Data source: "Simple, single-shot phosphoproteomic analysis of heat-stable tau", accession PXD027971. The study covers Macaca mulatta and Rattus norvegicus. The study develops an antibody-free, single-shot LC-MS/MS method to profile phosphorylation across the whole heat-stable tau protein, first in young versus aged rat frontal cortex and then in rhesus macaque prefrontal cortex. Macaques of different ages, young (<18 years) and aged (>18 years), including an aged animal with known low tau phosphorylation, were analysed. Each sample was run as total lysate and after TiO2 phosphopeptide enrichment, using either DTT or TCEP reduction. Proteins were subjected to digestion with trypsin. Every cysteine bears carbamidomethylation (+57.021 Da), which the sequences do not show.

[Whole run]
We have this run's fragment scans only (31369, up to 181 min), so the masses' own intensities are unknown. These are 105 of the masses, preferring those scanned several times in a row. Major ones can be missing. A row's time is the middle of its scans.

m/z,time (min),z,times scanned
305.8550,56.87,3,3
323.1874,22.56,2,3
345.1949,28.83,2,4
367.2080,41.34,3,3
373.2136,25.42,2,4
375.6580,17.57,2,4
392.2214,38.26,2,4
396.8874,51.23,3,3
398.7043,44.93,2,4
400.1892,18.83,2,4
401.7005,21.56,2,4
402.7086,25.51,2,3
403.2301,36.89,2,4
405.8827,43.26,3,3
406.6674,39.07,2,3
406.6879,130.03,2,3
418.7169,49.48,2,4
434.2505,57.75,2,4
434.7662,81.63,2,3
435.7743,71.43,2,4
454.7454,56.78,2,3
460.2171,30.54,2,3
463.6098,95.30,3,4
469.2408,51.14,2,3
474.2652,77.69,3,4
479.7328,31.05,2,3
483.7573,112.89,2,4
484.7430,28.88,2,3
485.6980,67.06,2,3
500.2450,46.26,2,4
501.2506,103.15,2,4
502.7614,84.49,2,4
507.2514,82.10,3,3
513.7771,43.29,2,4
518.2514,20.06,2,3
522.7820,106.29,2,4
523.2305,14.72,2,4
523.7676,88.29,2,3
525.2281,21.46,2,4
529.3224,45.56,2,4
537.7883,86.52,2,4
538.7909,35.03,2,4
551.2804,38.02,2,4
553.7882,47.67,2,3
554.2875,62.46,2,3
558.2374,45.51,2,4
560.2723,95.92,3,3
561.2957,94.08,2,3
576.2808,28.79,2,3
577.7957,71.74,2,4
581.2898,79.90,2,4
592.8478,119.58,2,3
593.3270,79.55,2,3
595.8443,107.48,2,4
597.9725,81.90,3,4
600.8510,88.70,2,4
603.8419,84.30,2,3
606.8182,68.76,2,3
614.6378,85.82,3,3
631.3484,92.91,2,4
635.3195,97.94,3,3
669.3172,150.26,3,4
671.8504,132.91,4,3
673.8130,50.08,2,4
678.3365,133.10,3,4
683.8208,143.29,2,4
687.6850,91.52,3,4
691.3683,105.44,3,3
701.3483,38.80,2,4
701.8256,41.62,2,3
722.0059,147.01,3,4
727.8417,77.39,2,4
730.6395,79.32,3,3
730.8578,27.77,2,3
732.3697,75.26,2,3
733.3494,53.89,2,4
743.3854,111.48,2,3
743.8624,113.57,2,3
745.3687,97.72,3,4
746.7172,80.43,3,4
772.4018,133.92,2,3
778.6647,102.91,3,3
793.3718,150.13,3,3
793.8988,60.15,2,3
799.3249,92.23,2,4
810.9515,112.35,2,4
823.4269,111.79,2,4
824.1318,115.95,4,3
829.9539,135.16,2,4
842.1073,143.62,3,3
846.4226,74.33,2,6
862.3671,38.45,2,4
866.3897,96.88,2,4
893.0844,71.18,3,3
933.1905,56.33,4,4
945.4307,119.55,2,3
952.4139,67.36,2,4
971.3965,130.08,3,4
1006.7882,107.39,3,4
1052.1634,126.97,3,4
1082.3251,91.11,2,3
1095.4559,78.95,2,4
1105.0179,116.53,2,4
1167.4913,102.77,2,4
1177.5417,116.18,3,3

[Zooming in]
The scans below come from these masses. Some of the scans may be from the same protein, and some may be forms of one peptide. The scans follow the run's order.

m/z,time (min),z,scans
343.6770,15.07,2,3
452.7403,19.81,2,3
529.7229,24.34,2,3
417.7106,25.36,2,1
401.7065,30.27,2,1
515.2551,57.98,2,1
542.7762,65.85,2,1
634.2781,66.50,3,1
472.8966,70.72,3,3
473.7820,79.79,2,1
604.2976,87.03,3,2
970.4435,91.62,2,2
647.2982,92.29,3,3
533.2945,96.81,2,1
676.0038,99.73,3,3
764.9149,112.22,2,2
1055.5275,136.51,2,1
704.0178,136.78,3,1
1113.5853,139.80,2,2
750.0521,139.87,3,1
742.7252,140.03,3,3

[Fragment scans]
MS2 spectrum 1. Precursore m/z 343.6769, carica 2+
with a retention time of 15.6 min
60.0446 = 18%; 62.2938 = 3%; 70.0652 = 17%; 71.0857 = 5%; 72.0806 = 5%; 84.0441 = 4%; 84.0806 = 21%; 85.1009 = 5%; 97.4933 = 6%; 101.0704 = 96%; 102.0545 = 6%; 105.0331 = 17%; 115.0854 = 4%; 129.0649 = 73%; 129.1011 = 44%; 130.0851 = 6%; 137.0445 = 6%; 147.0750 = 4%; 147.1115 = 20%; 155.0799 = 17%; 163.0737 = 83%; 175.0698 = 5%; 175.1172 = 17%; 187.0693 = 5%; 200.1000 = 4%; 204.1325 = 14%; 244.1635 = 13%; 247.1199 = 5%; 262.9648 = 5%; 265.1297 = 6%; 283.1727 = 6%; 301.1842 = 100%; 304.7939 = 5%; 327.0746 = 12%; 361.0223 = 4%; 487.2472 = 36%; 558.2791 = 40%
Peptide: GAAGEPGK
Posterior probability: 0.99
From: Collagen alpha-1(I) chain preproprotein (COL1A1, F7BJV7)
Peak labels: 70.0652 P immonium, 84.0441 E-H2O immonium, 84.0806 K-NH3 immonium, 101.0704 a2, 102.0545 E immonium, 129.0649 b2, 129.1011 y1-H2O, 130.0851 y1-NH3, 147.1115 y1, 155.0799 int(PG), 187.0693 int(GE), 200.1000 b3, 204.1325 y2, 283.1727 y3-H2O, 301.1842 y3, 487.2472 y5, 558.2791 y6

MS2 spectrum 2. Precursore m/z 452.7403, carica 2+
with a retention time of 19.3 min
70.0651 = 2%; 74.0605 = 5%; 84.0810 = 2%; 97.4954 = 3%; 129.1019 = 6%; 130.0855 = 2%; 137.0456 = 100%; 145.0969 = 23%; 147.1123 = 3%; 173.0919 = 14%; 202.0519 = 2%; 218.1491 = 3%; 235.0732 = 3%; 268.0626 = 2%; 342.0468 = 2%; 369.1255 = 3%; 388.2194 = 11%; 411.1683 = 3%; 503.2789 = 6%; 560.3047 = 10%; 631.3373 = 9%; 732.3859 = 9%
Peptide: TATAGPGTTK
Posterior probability: 0.99
From: Microtubule-associated protein 1B (EGK_16567, G7MU92)
Peak labels: 70.0651 P immonium, 74.0605 a1, 84.0810 K-NH3 immonium, 129.1019 y1-H2O, 130.0855 y1-NH3, 145.0969 a2, 147.1123 y1, 173.0919 b2, 388.2194 y4-H2O, 503.2789 y5, 560.3047 y6, 631.3373 y7, 732.3859 y8

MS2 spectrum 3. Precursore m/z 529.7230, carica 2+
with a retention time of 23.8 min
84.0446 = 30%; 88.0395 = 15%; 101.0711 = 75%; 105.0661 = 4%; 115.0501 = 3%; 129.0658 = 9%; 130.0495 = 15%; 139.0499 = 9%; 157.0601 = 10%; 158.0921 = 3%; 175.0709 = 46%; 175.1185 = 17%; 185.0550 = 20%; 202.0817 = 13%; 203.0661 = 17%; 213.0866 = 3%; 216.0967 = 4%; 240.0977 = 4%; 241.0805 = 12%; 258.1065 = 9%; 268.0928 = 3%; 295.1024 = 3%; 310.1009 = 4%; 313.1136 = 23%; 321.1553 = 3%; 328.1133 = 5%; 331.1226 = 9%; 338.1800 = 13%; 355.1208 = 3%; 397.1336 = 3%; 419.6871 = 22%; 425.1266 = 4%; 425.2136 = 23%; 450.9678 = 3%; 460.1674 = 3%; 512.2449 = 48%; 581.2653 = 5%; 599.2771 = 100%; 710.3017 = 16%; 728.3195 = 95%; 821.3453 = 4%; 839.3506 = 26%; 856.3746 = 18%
Peptide: DSQESSSYR
Posterior probability: 0.99
From: LIM and SH3 domain protein 1 (LASP1, F7CPT5)
Peak labels: 84.0446 E-H2O immonium, 88.0395 a1, 101.0711 Q immonium, 158.0921 y1-NH3, 175.0709 a2, 175.1185 y1, 185.0550 b2-H2O, 203.0661 b2, 216.0967 int(SQ), 240.0977 int(QE-H2O), 258.1065 int(QE), 313.1136 b3-H2O, 321.1553 y2-NH3, 331.1226 b3, 338.1800 y2, 419.6871 y7-H2O(2+), 425.2136 y3, 460.1674 b4, 512.2449 y4, 581.2653 y5-H2O, 599.2771 y5, 710.3017 y6-H2O, 728.3195 y6, 839.3506 y7-NH3, 856.3746 y7

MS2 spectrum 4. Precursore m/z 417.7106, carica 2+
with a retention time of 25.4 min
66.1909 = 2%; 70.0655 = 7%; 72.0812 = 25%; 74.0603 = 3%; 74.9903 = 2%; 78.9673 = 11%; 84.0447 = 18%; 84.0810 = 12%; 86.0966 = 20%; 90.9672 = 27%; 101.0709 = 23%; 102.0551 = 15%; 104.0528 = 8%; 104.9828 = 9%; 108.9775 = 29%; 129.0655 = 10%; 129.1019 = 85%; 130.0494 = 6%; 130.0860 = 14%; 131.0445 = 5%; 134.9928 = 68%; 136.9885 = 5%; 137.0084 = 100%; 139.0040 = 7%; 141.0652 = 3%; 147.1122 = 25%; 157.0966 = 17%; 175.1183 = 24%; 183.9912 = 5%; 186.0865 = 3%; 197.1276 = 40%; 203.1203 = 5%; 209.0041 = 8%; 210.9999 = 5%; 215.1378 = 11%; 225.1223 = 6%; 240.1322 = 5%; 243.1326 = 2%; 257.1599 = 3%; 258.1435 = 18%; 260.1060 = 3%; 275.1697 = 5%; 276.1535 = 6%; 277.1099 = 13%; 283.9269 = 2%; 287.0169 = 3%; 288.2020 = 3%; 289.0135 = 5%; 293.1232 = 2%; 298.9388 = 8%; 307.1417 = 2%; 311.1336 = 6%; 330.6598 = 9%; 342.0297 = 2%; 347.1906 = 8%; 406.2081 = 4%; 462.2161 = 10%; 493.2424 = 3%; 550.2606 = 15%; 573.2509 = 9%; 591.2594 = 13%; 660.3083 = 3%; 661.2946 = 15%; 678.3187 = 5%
Peptide: GVQGSMQK
Posterior probability: 0.99
From: Reticulon (EGK_06080, G7NCQ8)
Peak labels: 72.0812 V immonium, 84.0447 Q-NH3 immonium, 84.0810 K-NH3 immonium, 101.0709 Q immonium, 104.0528 M immonium, 129.1019 a2, 130.0860 y1-NH3, 147.1122 y1, 157.0966 b2, 257.1599 a3, 258.1435 y2-NH3, 275.1697 y2, 330.6598 y6-H2O(2+), 406.2081 y3, 493.2424 y4, 550.2606 y5, 660.3083 y6-H2O, 661.2946 y6-NH3, 678.3187 y6

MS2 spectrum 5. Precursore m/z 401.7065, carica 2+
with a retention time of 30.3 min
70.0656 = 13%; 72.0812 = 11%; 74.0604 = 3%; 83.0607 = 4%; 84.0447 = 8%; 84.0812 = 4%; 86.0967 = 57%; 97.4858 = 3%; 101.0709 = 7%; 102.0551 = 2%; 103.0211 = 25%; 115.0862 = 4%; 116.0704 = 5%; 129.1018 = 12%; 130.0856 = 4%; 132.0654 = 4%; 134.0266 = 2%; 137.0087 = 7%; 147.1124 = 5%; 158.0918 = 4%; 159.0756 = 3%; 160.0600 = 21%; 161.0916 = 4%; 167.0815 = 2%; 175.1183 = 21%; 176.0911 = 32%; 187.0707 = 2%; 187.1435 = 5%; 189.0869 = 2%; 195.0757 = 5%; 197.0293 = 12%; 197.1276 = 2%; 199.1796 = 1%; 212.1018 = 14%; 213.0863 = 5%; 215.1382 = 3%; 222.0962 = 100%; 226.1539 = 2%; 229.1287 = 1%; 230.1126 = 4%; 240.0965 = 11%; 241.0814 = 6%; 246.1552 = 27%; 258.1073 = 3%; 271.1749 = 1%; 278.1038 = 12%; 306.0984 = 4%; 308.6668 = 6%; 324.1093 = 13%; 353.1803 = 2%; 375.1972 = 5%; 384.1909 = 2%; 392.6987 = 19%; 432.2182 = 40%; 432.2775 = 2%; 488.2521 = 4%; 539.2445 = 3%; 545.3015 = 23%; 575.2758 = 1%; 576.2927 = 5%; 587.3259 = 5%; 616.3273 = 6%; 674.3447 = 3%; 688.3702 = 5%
Peptide: QELGEAR
Posterior probability: 0.99
From: Prefoldin subunit 6 (PFDN6, I0FNG3)
Peak labels: 84.0447 E-H2O immonium, 86.0967 L/I immonium, 101.0709 a1, 102.0551 E immonium, 158.0918 y1-NH3, 175.1183 y1, 229.1287 y2-NH3, 230.1126 a2, 240.0965 b2-H2O, 241.0814 b2-NH3, 246.1552 y2, 258.1073 b2, 353.1803 b3-H2O, 375.1972 y3, 392.6987 precursor-H2O(2+), 432.2182 y4, 539.2445 b5-H2O, 545.3015 y5, 674.3447 y6

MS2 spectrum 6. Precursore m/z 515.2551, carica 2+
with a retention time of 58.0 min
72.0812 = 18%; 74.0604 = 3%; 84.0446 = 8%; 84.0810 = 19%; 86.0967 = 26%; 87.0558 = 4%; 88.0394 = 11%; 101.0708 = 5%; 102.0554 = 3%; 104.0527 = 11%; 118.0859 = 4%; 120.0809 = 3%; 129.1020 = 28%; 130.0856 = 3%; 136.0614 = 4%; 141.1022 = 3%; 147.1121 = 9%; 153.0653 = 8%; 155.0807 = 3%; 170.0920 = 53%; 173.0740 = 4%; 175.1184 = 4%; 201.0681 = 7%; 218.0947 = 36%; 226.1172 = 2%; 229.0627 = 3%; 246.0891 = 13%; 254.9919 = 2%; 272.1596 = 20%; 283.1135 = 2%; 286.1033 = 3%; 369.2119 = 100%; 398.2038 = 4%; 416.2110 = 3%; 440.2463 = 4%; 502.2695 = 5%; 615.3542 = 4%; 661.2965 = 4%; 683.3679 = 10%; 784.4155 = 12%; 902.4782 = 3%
Peptide: NMTDKAPPGV
Posterior probability: 0.99
From: Calcium/calmodulin-dependent protein kinase II inhibitor 1 (CAMK2N1, F7HAQ0)
Peak labels: 72.0812 V immonium, 74.0604 T immonium, 84.0810 K-NH3 immonium, 87.0558 a1, 88.0394 D immonium, 104.0527 M immonium, 118.0859 y1, 155.0807 int(PG), 218.0947 a2, 229.0627 b2-NH3, 246.0891 b2, 272.1596 y3, 369.2119 y4, 416.2110 int(TDKA), 440.2463 y5, 661.2965 b6, 683.3679 y7, 784.4155 y8

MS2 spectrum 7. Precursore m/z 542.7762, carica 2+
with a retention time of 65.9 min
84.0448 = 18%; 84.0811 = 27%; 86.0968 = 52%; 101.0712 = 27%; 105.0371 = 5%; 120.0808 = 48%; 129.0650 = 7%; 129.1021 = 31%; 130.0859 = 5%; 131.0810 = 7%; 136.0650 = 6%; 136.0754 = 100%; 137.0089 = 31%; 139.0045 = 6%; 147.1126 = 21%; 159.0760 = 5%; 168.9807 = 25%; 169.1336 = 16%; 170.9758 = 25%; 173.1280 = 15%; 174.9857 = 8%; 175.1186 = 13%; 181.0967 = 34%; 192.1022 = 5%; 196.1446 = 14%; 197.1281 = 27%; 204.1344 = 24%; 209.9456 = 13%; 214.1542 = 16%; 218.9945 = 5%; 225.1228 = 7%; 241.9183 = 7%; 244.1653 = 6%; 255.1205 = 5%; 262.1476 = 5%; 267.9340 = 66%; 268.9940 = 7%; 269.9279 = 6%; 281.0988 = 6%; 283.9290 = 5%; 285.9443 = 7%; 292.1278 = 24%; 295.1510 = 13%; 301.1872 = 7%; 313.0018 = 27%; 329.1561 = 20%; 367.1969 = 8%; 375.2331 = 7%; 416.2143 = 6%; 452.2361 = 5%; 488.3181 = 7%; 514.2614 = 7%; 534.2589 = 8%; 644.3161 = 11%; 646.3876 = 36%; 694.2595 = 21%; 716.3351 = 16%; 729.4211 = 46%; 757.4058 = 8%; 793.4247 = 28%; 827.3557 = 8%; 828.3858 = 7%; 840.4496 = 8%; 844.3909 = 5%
Peptide: YQM[Oxidation]SALLSR
Posterior probability: 0.99
From: Reticulon (EGK_06080, G7NCQ8)
Peak labels: 84.0448 Q-NH3 immonium, 86.0968 L/I immonium, 101.0712 Q immonium, 136.0754 Y immonium, 175.1186 y1, 262.1476 y2, 292.1278 b2, 375.2331 y3, 452.2361 y8-H2O(2+), 488.3181 y4, 534.2589 precursor-NH3(2+), 646.3876 y6, 729.4211 y7-CH4SO, 793.4247 y7

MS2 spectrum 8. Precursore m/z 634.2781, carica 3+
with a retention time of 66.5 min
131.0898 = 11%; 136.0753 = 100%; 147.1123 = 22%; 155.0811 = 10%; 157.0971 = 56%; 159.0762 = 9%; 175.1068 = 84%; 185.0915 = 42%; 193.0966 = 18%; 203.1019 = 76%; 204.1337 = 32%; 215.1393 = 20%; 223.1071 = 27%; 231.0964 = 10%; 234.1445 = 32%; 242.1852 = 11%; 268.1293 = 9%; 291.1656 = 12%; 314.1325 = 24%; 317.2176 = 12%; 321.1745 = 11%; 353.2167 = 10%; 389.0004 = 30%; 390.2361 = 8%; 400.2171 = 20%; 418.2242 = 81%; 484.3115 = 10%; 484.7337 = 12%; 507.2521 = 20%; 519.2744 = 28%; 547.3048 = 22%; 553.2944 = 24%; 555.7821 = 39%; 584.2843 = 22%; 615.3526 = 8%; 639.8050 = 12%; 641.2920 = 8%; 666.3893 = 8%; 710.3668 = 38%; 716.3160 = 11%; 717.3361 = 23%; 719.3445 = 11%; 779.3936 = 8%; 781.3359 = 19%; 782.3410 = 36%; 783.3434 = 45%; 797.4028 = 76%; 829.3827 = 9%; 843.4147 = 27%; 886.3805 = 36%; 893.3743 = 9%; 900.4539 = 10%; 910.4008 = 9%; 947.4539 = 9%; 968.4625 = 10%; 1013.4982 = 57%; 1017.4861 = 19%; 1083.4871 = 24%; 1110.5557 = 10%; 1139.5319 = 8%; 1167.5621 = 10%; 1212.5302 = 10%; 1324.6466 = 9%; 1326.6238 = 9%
Peptide: TTKSPSDS[Phospho]GYSYETIGK
Posterior probability: 0.90
From: Microtubule-associated protein 1B (EGK_16567, G7MU92)
Peak labels: 136.0753 Y immonium, 147.1123 y1, 157.0971 b3-H2O(2+), 175.1068 a2, 185.0915 b2-H2O, 203.1019 b2, 204.1337 y2, 215.1393 int(TI), 231.0964 int(ET), 317.2176 y3, 390.2361 a4, 400.2171 b4-H2O, 418.2242 b4, 547.3048 y5, 710.3668 y6, 717.3361 b7, 779.3936 y7-H2O, 797.4028 y7, 1017.4861 y9

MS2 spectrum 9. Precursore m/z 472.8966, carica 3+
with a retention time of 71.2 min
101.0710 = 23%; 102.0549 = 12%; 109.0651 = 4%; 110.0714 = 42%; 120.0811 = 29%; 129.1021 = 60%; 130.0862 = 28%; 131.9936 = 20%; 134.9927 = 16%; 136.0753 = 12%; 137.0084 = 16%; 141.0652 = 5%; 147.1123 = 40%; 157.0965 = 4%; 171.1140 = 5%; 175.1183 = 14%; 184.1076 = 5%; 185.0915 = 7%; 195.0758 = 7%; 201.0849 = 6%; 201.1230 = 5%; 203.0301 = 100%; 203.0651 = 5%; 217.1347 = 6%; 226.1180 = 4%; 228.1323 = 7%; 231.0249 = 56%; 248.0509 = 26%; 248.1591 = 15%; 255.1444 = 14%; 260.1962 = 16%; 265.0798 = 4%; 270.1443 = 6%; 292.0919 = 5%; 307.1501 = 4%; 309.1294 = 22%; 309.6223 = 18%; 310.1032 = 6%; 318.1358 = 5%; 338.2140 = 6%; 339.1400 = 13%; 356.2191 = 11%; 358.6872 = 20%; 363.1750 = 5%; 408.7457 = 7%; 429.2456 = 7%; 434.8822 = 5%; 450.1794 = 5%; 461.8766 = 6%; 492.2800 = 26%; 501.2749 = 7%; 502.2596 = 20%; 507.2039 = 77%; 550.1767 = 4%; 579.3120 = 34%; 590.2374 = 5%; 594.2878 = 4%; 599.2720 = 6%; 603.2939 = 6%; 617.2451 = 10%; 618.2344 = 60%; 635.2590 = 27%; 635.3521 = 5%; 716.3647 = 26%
Peptide: NPSDSTVHSPFTK
Posterior probability: 0.99
From: UBA domain-containing protein (EGK_01352, G7MDT8)
Peak labels: 110.0714 H immonium, 120.0811 F immonium, 129.1021 y1-H2O, 130.0862 y1-NH3, 147.1123 y1, 184.1076 a2, 195.0758 b2-NH3, 248.1591 y2, 358.6872 y6(2+), 434.8822 y12(3+), 492.2800 y4, 502.2596 y9(2+), 579.3120 y5, 594.2878 y11-H2O(2+), 603.2939 y11(2+), 716.3647 y6

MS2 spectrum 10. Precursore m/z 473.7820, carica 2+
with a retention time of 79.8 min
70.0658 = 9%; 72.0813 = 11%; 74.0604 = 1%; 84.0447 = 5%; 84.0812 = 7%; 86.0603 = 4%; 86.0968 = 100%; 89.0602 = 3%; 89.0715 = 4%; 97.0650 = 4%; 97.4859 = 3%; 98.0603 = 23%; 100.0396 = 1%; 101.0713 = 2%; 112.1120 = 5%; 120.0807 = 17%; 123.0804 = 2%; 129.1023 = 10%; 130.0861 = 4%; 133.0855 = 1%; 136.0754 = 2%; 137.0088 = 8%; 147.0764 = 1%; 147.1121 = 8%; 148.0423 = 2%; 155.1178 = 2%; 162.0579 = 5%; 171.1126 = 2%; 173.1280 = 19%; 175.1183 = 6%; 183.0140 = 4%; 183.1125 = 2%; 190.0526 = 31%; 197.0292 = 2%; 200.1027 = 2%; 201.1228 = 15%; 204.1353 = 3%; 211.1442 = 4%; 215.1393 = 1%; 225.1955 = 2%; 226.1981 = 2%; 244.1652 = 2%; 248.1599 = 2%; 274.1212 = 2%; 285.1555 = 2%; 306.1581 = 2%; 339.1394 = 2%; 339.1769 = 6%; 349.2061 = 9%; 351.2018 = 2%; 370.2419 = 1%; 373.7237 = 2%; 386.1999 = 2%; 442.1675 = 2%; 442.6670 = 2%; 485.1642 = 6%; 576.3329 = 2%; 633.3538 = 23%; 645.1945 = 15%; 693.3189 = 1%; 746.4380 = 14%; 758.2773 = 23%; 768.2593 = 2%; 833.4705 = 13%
Peptide: LSIGNITTK
Posterior probability: 0.99
From: Adaptin ear-binding coat-associated protein 1 (NECAP1, F7DZS2)
Peak labels: 74.0604 T immonium, 84.0812 K-NH3 immonium, 86.0968 L/I immonium, 129.1023 y1-H2O, 130.0861 y1-NH3, 147.1121 y1, 171.1126 int(IG), 173.1280 a2, 183.1125 b2-H2O, 201.1228 b2, 215.1393 int(IT), 248.1599 y2, 285.1555 int(IGN), 349.2061 y3, 373.7237 y7(2+), 386.1999 int(GNIT), 576.3329 y5, 633.3538 y6, 746.4380 y7, 833.4705 y8

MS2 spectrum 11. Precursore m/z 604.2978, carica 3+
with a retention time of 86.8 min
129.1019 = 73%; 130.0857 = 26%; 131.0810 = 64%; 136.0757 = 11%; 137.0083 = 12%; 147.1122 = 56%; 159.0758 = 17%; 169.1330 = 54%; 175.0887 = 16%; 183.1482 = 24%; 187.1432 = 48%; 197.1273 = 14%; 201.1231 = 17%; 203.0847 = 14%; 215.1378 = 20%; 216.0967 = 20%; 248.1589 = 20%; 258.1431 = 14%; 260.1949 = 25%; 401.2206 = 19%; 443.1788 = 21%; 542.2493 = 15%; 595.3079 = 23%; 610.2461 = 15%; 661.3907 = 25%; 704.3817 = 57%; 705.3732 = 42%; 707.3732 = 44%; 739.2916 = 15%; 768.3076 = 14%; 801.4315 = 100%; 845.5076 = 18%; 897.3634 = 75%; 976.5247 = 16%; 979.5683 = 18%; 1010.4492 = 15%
Peptide: SASAQHDAELPSEEVLK
Posterior probability: 0.90
From: Reticulon (EGK_06080, G7NCQ8)
Peak labels: 129.1019 y1-H2O, 130.0857 y1-NH3, 131.0810 a2, 147.1122 y1, 159.0758 b2, 260.1949 y2, 401.2206 y7(2+), 443.1788 int(PSEE), 704.3817 y6, 801.4315 y7, 897.3634 b9, 1010.4492 b10

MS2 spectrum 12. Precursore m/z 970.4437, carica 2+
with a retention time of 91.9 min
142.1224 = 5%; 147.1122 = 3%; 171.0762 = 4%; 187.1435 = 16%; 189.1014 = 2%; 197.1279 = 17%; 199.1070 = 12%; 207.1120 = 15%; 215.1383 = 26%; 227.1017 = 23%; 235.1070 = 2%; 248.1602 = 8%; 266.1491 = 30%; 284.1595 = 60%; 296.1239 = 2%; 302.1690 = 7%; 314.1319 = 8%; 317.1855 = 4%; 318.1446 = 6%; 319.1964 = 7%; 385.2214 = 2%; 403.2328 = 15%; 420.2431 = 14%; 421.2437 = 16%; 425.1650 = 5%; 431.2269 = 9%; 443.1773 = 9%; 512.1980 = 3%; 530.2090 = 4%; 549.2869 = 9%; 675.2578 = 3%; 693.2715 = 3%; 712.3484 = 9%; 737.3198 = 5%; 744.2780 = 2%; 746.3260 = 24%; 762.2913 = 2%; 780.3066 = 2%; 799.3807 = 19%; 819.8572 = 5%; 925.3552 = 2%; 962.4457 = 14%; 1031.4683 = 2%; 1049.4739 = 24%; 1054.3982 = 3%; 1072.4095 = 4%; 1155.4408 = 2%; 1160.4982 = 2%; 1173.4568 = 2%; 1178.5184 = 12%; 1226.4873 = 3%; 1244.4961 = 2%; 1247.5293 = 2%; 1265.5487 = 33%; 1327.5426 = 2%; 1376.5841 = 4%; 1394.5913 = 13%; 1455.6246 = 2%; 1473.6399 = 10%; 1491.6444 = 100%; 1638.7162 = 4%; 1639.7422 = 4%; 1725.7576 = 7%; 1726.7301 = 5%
Peptide: ITSFPESESYSYETATK
Posterior probability: 0.99
From: Microtubule-associated protein 1B (EGK_16567, G7MU92)
Peak labels: 147.1122 y1, 187.1435 a2, 197.1279 b2-H2O, 199.1070 int(PE-CO), 207.1120 int(SF-CO), 215.1383 b2, 227.1017 int(PE), 235.1070 int(SF), 248.1602 y2, 284.1595 b3-H2O, 296.1239 int(PES-H2O), 302.1690 b3, 314.1319 int(PES), 319.1964 y3, 420.2431 y4, 431.2269 b4-H2O, 443.1773 int(PESE), 530.2090 int(PESES), 549.2869 y5, 693.2715 int(PESESY), 712.3484 y6, 737.3198 y13-H2O(2+), 746.3260 y13(2+), 799.3807 y7, 819.8572 y14(2+), 962.4457 y8, 1031.4683 y9-H2O, 1049.4739 y9, 1160.4982 y10-H2O, 1178.5184 y10, 1247.5293 y11-H2O, 1265.5487 y11, 1376.5841 y12-H2O, 1394.5913 y12, 1473.6399 y13-H2O, 1491.6444 y13, 1638.7162 y14, 1725.7576 y15

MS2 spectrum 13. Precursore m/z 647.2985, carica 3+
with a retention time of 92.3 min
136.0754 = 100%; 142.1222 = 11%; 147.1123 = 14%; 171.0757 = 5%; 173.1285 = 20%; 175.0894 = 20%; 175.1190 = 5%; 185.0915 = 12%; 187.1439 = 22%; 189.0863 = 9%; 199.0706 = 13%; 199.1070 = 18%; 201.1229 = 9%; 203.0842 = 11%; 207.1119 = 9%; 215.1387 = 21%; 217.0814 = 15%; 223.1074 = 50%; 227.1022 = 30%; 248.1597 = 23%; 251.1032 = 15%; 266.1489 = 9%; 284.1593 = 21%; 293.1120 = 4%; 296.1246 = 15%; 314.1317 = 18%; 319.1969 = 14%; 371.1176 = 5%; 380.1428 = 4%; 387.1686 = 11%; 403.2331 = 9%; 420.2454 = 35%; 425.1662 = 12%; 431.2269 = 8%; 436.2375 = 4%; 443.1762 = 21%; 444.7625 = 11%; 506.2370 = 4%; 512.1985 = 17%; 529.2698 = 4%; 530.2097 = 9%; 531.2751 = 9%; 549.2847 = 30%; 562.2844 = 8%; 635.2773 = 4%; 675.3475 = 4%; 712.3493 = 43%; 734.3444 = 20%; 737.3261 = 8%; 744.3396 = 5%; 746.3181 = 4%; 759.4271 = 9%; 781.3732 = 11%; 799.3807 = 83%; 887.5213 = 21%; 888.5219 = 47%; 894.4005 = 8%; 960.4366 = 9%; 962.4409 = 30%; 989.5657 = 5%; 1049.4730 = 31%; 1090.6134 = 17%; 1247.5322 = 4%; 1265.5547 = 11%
Same neutral mass as scan 12, at another charge and at about the same time. The peaks in common include that scan's y4, y5, y6, y7, y8, y9, y11 and y13(2+).
Peptide: ITSFPESESYSYETATK
Posterior probability: 0.99
From: Microtubule-associated protein 1B (EGK_16567, G7MU92)
Peak labels: 136.0754 Y immonium, 147.1123 y1, 171.0757 int(TS-H2O), 187.1439 a2, 189.0863 int(TS), 199.0706 int(ES-H2O), 199.1070 int(PE-CO), 215.1387 b2, 217.0814 int(ES), 223.1074 int(SY-CO), 227.1022 int(PE), 248.1597 y2, 251.1032 int(SY), 284.1593 b3-H2O, 293.1120 int(YE), 296.1246 int(PES-H2O), 314.1317 int(PES), 319.1969 y3, 380.1428 int(ESY), 420.2454 y4, 431.2269 b4-H2O, 443.1762 int(PESE), 530.2097 int(PESES), 531.2751 y5-H2O, 549.2847 y5, 712.3493 y6, 737.3261 y13-H2O(2+), 746.3181 y13(2+), 781.3732 y7-H2O, 799.3807 y7, 960.4366 b9-H2O, 962.4409 y8, 1049.4730 y9, 1247.5322 y11-H2O, 1265.5547 y11

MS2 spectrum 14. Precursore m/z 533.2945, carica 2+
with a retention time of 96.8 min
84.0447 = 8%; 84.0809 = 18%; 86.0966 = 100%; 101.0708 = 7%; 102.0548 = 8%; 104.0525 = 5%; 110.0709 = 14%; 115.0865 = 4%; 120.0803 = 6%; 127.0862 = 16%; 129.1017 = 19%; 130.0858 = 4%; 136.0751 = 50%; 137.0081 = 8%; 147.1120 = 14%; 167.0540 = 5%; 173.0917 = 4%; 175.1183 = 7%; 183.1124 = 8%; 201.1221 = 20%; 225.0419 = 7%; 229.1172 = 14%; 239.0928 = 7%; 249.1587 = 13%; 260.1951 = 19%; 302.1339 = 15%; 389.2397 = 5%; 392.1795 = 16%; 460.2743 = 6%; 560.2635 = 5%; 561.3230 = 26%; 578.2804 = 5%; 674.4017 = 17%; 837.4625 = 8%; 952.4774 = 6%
Peptide: LDYITAEIK
Posterior probability: 0.99
From: Prefoldin subunit 6 (PFDN6, I0FNG3)
Peak labels: 84.0447 E-H2O immonium, 84.0809 K-NH3 immonium, 86.0966 L/I immonium, 102.0548 E immonium, 129.1017 y1-H2O, 130.0858 y1-NH3, 136.0751 Y immonium, 147.1120 y1, 173.0917 int(TA), 201.1221 a2, 229.1172 b2, 260.1951 y2, 302.1339 int(TAE), 389.2397 y3, 392.1795 b3, 460.2743 y4, 561.3230 y5, 674.4017 y6, 837.4625 y7

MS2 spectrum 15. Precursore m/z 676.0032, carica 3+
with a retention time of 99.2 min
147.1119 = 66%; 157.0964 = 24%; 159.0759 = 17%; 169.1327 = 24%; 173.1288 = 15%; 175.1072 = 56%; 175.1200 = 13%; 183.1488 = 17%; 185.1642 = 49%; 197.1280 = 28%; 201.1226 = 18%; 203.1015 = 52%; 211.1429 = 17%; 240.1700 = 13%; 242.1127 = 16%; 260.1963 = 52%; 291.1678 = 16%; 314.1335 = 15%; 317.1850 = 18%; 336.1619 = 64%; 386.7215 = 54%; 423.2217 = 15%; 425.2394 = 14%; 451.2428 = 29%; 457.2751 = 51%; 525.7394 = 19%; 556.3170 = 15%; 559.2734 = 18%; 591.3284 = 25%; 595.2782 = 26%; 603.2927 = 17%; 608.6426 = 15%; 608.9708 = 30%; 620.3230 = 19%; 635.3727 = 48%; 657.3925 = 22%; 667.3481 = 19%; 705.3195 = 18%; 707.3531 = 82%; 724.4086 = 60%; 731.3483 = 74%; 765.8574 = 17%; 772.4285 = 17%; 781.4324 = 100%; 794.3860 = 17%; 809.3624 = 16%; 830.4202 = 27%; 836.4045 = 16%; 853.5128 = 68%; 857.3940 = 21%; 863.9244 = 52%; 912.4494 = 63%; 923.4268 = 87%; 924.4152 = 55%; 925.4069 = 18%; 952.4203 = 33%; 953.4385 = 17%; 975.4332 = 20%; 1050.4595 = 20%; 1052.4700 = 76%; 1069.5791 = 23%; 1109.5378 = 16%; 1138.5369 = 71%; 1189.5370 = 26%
Peptide: TTPPVEVLHESESSGSEIK
Posterior probability: 0.99
From: Reticulon (EGK_06080, G7NCQ8)
Peak labels: 147.1119 y1, 175.1072 a2, 203.1015 b2, 260.1963 y2, 423.2217 int(PPVE), 425.2394 int(PVEV), 603.2927 y6-NH3, 620.3230 y6, 635.3727 int(PPVEVL), 707.3531 y7, 765.8574 y14(2+), 863.9244 y16(2+), 912.4494 y17(2+), 923.4268 y9, 1052.4700 y10, 1189.5370 y11

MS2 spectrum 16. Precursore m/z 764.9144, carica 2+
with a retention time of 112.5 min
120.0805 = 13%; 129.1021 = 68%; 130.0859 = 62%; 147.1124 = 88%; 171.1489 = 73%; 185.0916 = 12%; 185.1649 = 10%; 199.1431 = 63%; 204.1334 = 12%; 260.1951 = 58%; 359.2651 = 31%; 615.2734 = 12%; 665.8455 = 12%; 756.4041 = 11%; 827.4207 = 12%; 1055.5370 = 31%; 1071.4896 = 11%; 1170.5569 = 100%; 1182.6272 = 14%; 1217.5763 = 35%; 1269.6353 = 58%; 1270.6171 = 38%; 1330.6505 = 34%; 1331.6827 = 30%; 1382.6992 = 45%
Peptide: VVIEDDRIDDVLK
Posterior probability: 0.98
From: Calcium/calmodulin-dependent protein kinase II inhibitor 1 (CAMK2N1, F7HAQ0) (or a close relative)
Peak labels: 129.1021 y1-H2O, 130.0859 y1-NH3, 147.1124 y1, 171.1489 a2, 199.1431 b2, 260.1951 y2, 359.2651 y3, 665.8455 y11(2+), 756.4041 precursor-NH3(2+), 827.4207 b7, 1055.5370 b9, 1170.5569 b10, 1269.6353 b11, 1382.6992 b12

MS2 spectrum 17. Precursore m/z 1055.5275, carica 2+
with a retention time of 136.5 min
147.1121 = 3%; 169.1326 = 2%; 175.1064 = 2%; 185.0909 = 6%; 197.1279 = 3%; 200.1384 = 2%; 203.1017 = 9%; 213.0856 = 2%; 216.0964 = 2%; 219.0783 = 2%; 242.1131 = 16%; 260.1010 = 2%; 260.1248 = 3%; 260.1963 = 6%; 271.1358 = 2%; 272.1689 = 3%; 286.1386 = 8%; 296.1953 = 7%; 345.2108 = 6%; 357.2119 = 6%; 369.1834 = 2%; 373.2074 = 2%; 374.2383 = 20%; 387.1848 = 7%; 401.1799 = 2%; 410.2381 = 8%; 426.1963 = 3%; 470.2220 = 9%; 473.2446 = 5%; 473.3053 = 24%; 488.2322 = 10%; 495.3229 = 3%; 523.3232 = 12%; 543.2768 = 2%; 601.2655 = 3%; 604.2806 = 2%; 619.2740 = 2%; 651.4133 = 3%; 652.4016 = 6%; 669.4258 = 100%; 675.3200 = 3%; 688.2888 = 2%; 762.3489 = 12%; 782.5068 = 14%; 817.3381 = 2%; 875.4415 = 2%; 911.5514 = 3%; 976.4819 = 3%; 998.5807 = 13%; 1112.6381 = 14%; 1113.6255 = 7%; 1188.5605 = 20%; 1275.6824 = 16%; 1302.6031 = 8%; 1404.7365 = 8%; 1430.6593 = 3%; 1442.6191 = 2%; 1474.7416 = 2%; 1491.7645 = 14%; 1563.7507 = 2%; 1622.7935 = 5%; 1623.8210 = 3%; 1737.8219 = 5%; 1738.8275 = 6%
Peptide: TTGLDMSEYNSEIPVVNLK
Posterior probability: 0.99
From: Reticulon (EGK_06080, G7NCQ8)
Peak labels: 147.1121 y1, 169.1326 int(PV-CO), 175.1064 a2, 185.0909 b2-H2O, 197.1279 int(PV), 203.1017 b2, 219.0783 int(MS), 242.1131 b3-H2O, 260.1248 b3, 260.1963 y2, 286.1386 int(GLD), 296.1953 int(PVV), 345.2108 a4, 357.2119 y3-NH3, 373.2074 b4, 374.2383 y3, 387.1848 int(TGLD), 410.2381 int(PVVN), 470.2220 b5-H2O, 473.3053 y4, 488.2322 b5, 523.3232 int(PVVNL), 601.2655 b6-H2O, 619.2740 b6, 652.4016 y6-NH3, 669.4258 y6, 688.2888 b7-H2O, 782.5068 y7, 817.3381 b8-H2O, 911.5514 y8, 998.5807 y9, 1112.6381 y10, 1275.6824 y11, 1404.7365 y12, 1474.7416 y13-NH3, 1491.7645 y13, 1622.7935 y14, 1737.8219 y15, 1738.8275 y15 iso1

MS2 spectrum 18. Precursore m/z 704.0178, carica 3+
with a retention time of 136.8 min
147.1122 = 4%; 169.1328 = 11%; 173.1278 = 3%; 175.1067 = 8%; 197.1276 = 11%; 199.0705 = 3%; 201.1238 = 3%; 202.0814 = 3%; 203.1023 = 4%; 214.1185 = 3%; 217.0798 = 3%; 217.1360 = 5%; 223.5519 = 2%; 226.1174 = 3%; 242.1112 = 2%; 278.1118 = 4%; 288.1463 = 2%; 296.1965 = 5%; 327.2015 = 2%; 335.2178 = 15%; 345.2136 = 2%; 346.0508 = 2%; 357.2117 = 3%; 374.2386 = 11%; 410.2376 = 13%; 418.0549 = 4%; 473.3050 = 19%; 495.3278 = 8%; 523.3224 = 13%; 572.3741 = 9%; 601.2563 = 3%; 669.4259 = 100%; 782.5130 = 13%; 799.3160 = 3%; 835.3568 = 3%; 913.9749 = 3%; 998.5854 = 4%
Same neutral mass as scan 17, at another charge and at about the same time. Recurring here: that scan's b2, y1, y3, y4, y6, y7 and y9.
Peptide: TTGLDMSEYNSEIPVVNLK
Posterior probability: 0.99
From: Reticulon (EGK_06080, G7NCQ8)
Peak labels: 147.1122 y1, 169.1328 int(PV-CO), 175.1067 a2, 197.1276 int(PV), 199.0705 int(SE-H2O), 202.0814 int(NS), 203.1023 b2, 214.1185 int(VN), 217.0798 int(SE), 242.1112 b3-H2O, 278.1118 int(YN), 296.1965 int(PVV), 327.2015 int(VNL), 335.2178 y6(2+), 357.2117 y3-NH3, 374.2386 y3, 410.2376 int(PVVN), 473.3050 y4, 523.3224 int(PVVNL), 572.3741 y5, 601.2563 b6-H2O, 669.4259 y6, 782.5130 y7, 998.5854 y9

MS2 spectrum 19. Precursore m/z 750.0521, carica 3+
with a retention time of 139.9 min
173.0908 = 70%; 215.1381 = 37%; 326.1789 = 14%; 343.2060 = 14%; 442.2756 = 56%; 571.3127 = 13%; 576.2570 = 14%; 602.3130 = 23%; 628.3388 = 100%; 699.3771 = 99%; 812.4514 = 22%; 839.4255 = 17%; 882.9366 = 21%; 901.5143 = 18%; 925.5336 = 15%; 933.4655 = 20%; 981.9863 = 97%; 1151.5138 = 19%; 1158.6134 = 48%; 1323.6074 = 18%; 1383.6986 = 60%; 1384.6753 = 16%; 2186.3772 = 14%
Peptide: TALPTSGSSAGELELLAGEVPAR plus a sodium ion in place of a proton (+21.982 Da), site not determined
Posterior probability: 0.90
From: Epsin 1 (EPN1, A0A1D5RGX9)
Peak labels: 173.0908 b2, 326.1789 y3-NH3, 343.2060 y3, 442.2756 y4, 571.3127 b6, 628.3388 b7, 699.3771 y7, 812.4514 y8, 839.4255 y17(2+), 882.9366 y18(2+), 925.5336 y9, 933.4655 y19(2+), 981.9863 y20(2+), 1323.6074 b14

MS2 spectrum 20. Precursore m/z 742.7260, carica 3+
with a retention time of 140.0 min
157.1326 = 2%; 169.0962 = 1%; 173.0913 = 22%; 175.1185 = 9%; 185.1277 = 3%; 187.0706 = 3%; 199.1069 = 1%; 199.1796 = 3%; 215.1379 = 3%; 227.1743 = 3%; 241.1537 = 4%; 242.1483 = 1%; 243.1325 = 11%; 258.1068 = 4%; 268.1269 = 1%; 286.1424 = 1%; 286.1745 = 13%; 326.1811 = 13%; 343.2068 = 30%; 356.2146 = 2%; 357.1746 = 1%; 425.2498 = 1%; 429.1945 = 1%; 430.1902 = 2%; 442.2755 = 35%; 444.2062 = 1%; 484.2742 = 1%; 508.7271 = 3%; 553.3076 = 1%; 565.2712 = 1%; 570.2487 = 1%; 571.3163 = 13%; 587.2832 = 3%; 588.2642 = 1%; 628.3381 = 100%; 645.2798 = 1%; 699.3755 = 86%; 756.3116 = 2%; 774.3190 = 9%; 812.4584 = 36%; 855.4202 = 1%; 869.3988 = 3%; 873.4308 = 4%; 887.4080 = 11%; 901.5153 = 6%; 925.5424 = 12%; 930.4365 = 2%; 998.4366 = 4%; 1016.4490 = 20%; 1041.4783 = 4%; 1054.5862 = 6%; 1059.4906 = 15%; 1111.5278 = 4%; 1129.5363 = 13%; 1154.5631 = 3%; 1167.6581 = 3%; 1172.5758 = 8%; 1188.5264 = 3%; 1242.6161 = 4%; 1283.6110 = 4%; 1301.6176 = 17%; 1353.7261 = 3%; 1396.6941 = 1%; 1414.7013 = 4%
Against scan 19, the neutral mass is about 21.98 Da lighter. The peaks in common include that scan's b2, y3, y4, y7, y8 and y9. Shifted by that mass: that scan's b14 to 1301.6176.
Peptide: TALPTSGSSAGELELLAGEVPAR
Posterior probability: 0.99
From: Epsin 1 (EPN1, A0A1D5RGX9)
Peak labels: 157.1326 int(AL-CO), 169.0962 int(PA), 173.0913 b2, 175.1185 y1, 185.1277 int(AL), 187.0706 int(GE), 199.1069 int(PT), 199.1796 int(LL-CO), 215.1379 int(EL-CO), 227.1743 int(LL), 242.1483 int(LAG), 243.1325 int(EL), 258.1068 int(AGE), 286.1745 b3, 326.1811 y3-NH3, 343.2068 y3, 356.2146 int(LEL), 357.1746 int(AGEV), 425.2498 y4-NH3, 429.1945 int(GELE), 430.1902 int(PTSGS), 442.2755 y4, 484.2742 b5, 699.3755 y7, 812.4584 y8, 855.4202 b10-H2O, 873.4308 b10, 925.5424 y9, 1041.4783 b12-H2O, 1054.5862 y10, 1059.4906 b12, 1154.5631 b13-H2O, 1167.6581 y11, 1172.5758 b13, 1283.6110 b14-H2O, 1301.6176 b14, 1353.7261 y13, 1396.6941 b15-H2O, 1414.7013 b15

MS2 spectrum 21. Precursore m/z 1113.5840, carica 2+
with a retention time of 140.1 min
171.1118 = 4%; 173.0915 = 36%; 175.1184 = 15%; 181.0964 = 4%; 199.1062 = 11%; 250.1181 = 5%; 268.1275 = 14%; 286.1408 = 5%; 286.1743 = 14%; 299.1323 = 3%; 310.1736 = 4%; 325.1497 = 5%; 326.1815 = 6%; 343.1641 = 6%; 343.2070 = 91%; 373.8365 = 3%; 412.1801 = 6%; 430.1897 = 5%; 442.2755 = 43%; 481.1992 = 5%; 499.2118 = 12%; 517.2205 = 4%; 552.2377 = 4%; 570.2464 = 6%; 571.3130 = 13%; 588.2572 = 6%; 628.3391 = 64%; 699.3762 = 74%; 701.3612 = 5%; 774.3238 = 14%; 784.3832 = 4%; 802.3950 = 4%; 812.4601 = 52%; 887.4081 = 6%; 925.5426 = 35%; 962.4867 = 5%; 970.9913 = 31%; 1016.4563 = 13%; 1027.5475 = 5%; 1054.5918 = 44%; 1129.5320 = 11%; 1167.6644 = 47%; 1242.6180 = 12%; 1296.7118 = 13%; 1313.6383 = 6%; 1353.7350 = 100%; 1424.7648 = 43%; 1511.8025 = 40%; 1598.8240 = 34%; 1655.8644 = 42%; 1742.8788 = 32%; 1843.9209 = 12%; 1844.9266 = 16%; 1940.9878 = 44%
Same neutral mass as scan 20, in a different charge state and at about the same time. The peaks in common include that scan's y3, y4, y7, y8, y9, y10, y11 and y13.
Peptide: TALPTSGSSAGELELLAGEVPAR
Posterior probability: 0.99
From: Epsin 1 (EPN1, A0A1D5RGX9)
Peak labels: 171.1118 int(PT-CO), 173.0915 b2, 175.1184 y1, 181.0964 int(PT-H2O), 199.1062 int(PT), 268.1275 int(PTS-H2O), 286.1408 int(PTS), 286.1743 b3, 326.1815 y3-NH3, 343.2070 y3, 430.1897 int(PTSGS), 442.2755 y4, 517.2205 int(PTSGSS), 571.3130 b6, 628.3391 b7, 699.3762 y7, 784.3832 b9-H2O, 802.3950 b9, 812.4601 y8, 925.5426 y9, 962.4867 y20-NH3(2+), 970.9913 y20(2+), 1027.5475 y21(2+), 1054.5918 y10, 1167.6644 y11, 1296.7118 y12, 1353.7350 y13, 1424.7648 y14, 1511.8025 y15, 1598.8240 b17, 1655.8644 b18, 1742.8788 y18, 1843.9209 y19, 1844.9266 y19 iso1, 1940.9878 y20

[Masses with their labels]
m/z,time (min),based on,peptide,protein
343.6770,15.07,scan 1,GAAGEPGK,COL1A1
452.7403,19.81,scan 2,TATAGPGTTK,Microtubule-associated protein 1B (G7MU92)
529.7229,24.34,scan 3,DSQESSSYR,LASP1
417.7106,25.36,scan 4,GVQGSMQK,Reticulon (G7NCQ8)
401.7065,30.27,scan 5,QELGEAR,PFDN6
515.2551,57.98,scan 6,NMTDKAPPGV,CAMK2N1
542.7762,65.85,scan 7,YQM[Oxidation]SALLSR,Reticulon (G7NCQ8)
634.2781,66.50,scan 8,TTKSPSDS[Phospho]GYSYETIGK,Microtubule-associated protein 1B (G7MU92)
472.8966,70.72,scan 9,NPSDSTVHSPFTK,UBA domain-containing protein (G7MDT8)
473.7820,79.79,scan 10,LSIGNITTK,NECAP1
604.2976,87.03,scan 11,SASAQHDAELPSEEVLK,Reticulon (G7NCQ8)
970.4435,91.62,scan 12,ITSFPESESYSYETATK,Microtubule-associated protein 1B (G7MU92)
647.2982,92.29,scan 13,ITSFPESESYSYETATK,Microtubule-associated protein 1B (G7MU92)
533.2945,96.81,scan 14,LDYITAEIK,PFDN6
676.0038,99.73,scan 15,TTPPVEVLHESESSGSEIK,Reticulon (G7NCQ8)
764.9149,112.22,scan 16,VVIEDDRIDDVLK,CAMK2N1 (or a close relative)
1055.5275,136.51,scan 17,TTGLDMSEYNSEIPVVNLK,Reticulon (G7NCQ8)
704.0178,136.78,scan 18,TTGLDMSEYNSEIPVVNLK,Reticulon (G7NCQ8)
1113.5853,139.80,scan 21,TALPTSGSSAGELELLAGEVPAR,EPN1
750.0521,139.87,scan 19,TALPTSGSSAGELELLAGEVPAR with a sodium ion in place of a proton (+21.982 Da); the site is not settled,EPN1
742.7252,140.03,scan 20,TALPTSGSSAGELELLAGEVPAR,EPN1

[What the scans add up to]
- Scans 2, 8, 12 and 13: 3 peptides of Microtubule-associated protein 1B (EGK_16567, G7MU92). These scans cover residues 1912-1928, 2014-2030 and 2334-2343 of its 2468 residues.
- Scans 4, 7, 11, 15, 17 and 18: 5 peptides of Reticulon (EGK_06080, G7NCQ8). These scans cover residues 305-313, 362-380, 435-442, 684-702 and 757-773 of its 1030 residues.
- Scans 5 and 14: 2 peptides of Prefoldin subunit 6 (PFDN6, I0FNG3). These scans cover residues 67-73 and 80-88 of its 129 residues.
- Scans 6 and 16: 2 peptides of Calcium/calmodulin-dependent protein kinase II inhibitor 1 (CAMK2N1, F7HAQ0). These scans cover residues 56-78 of its 78 residues. 1 of the peptides could also come from a close relative.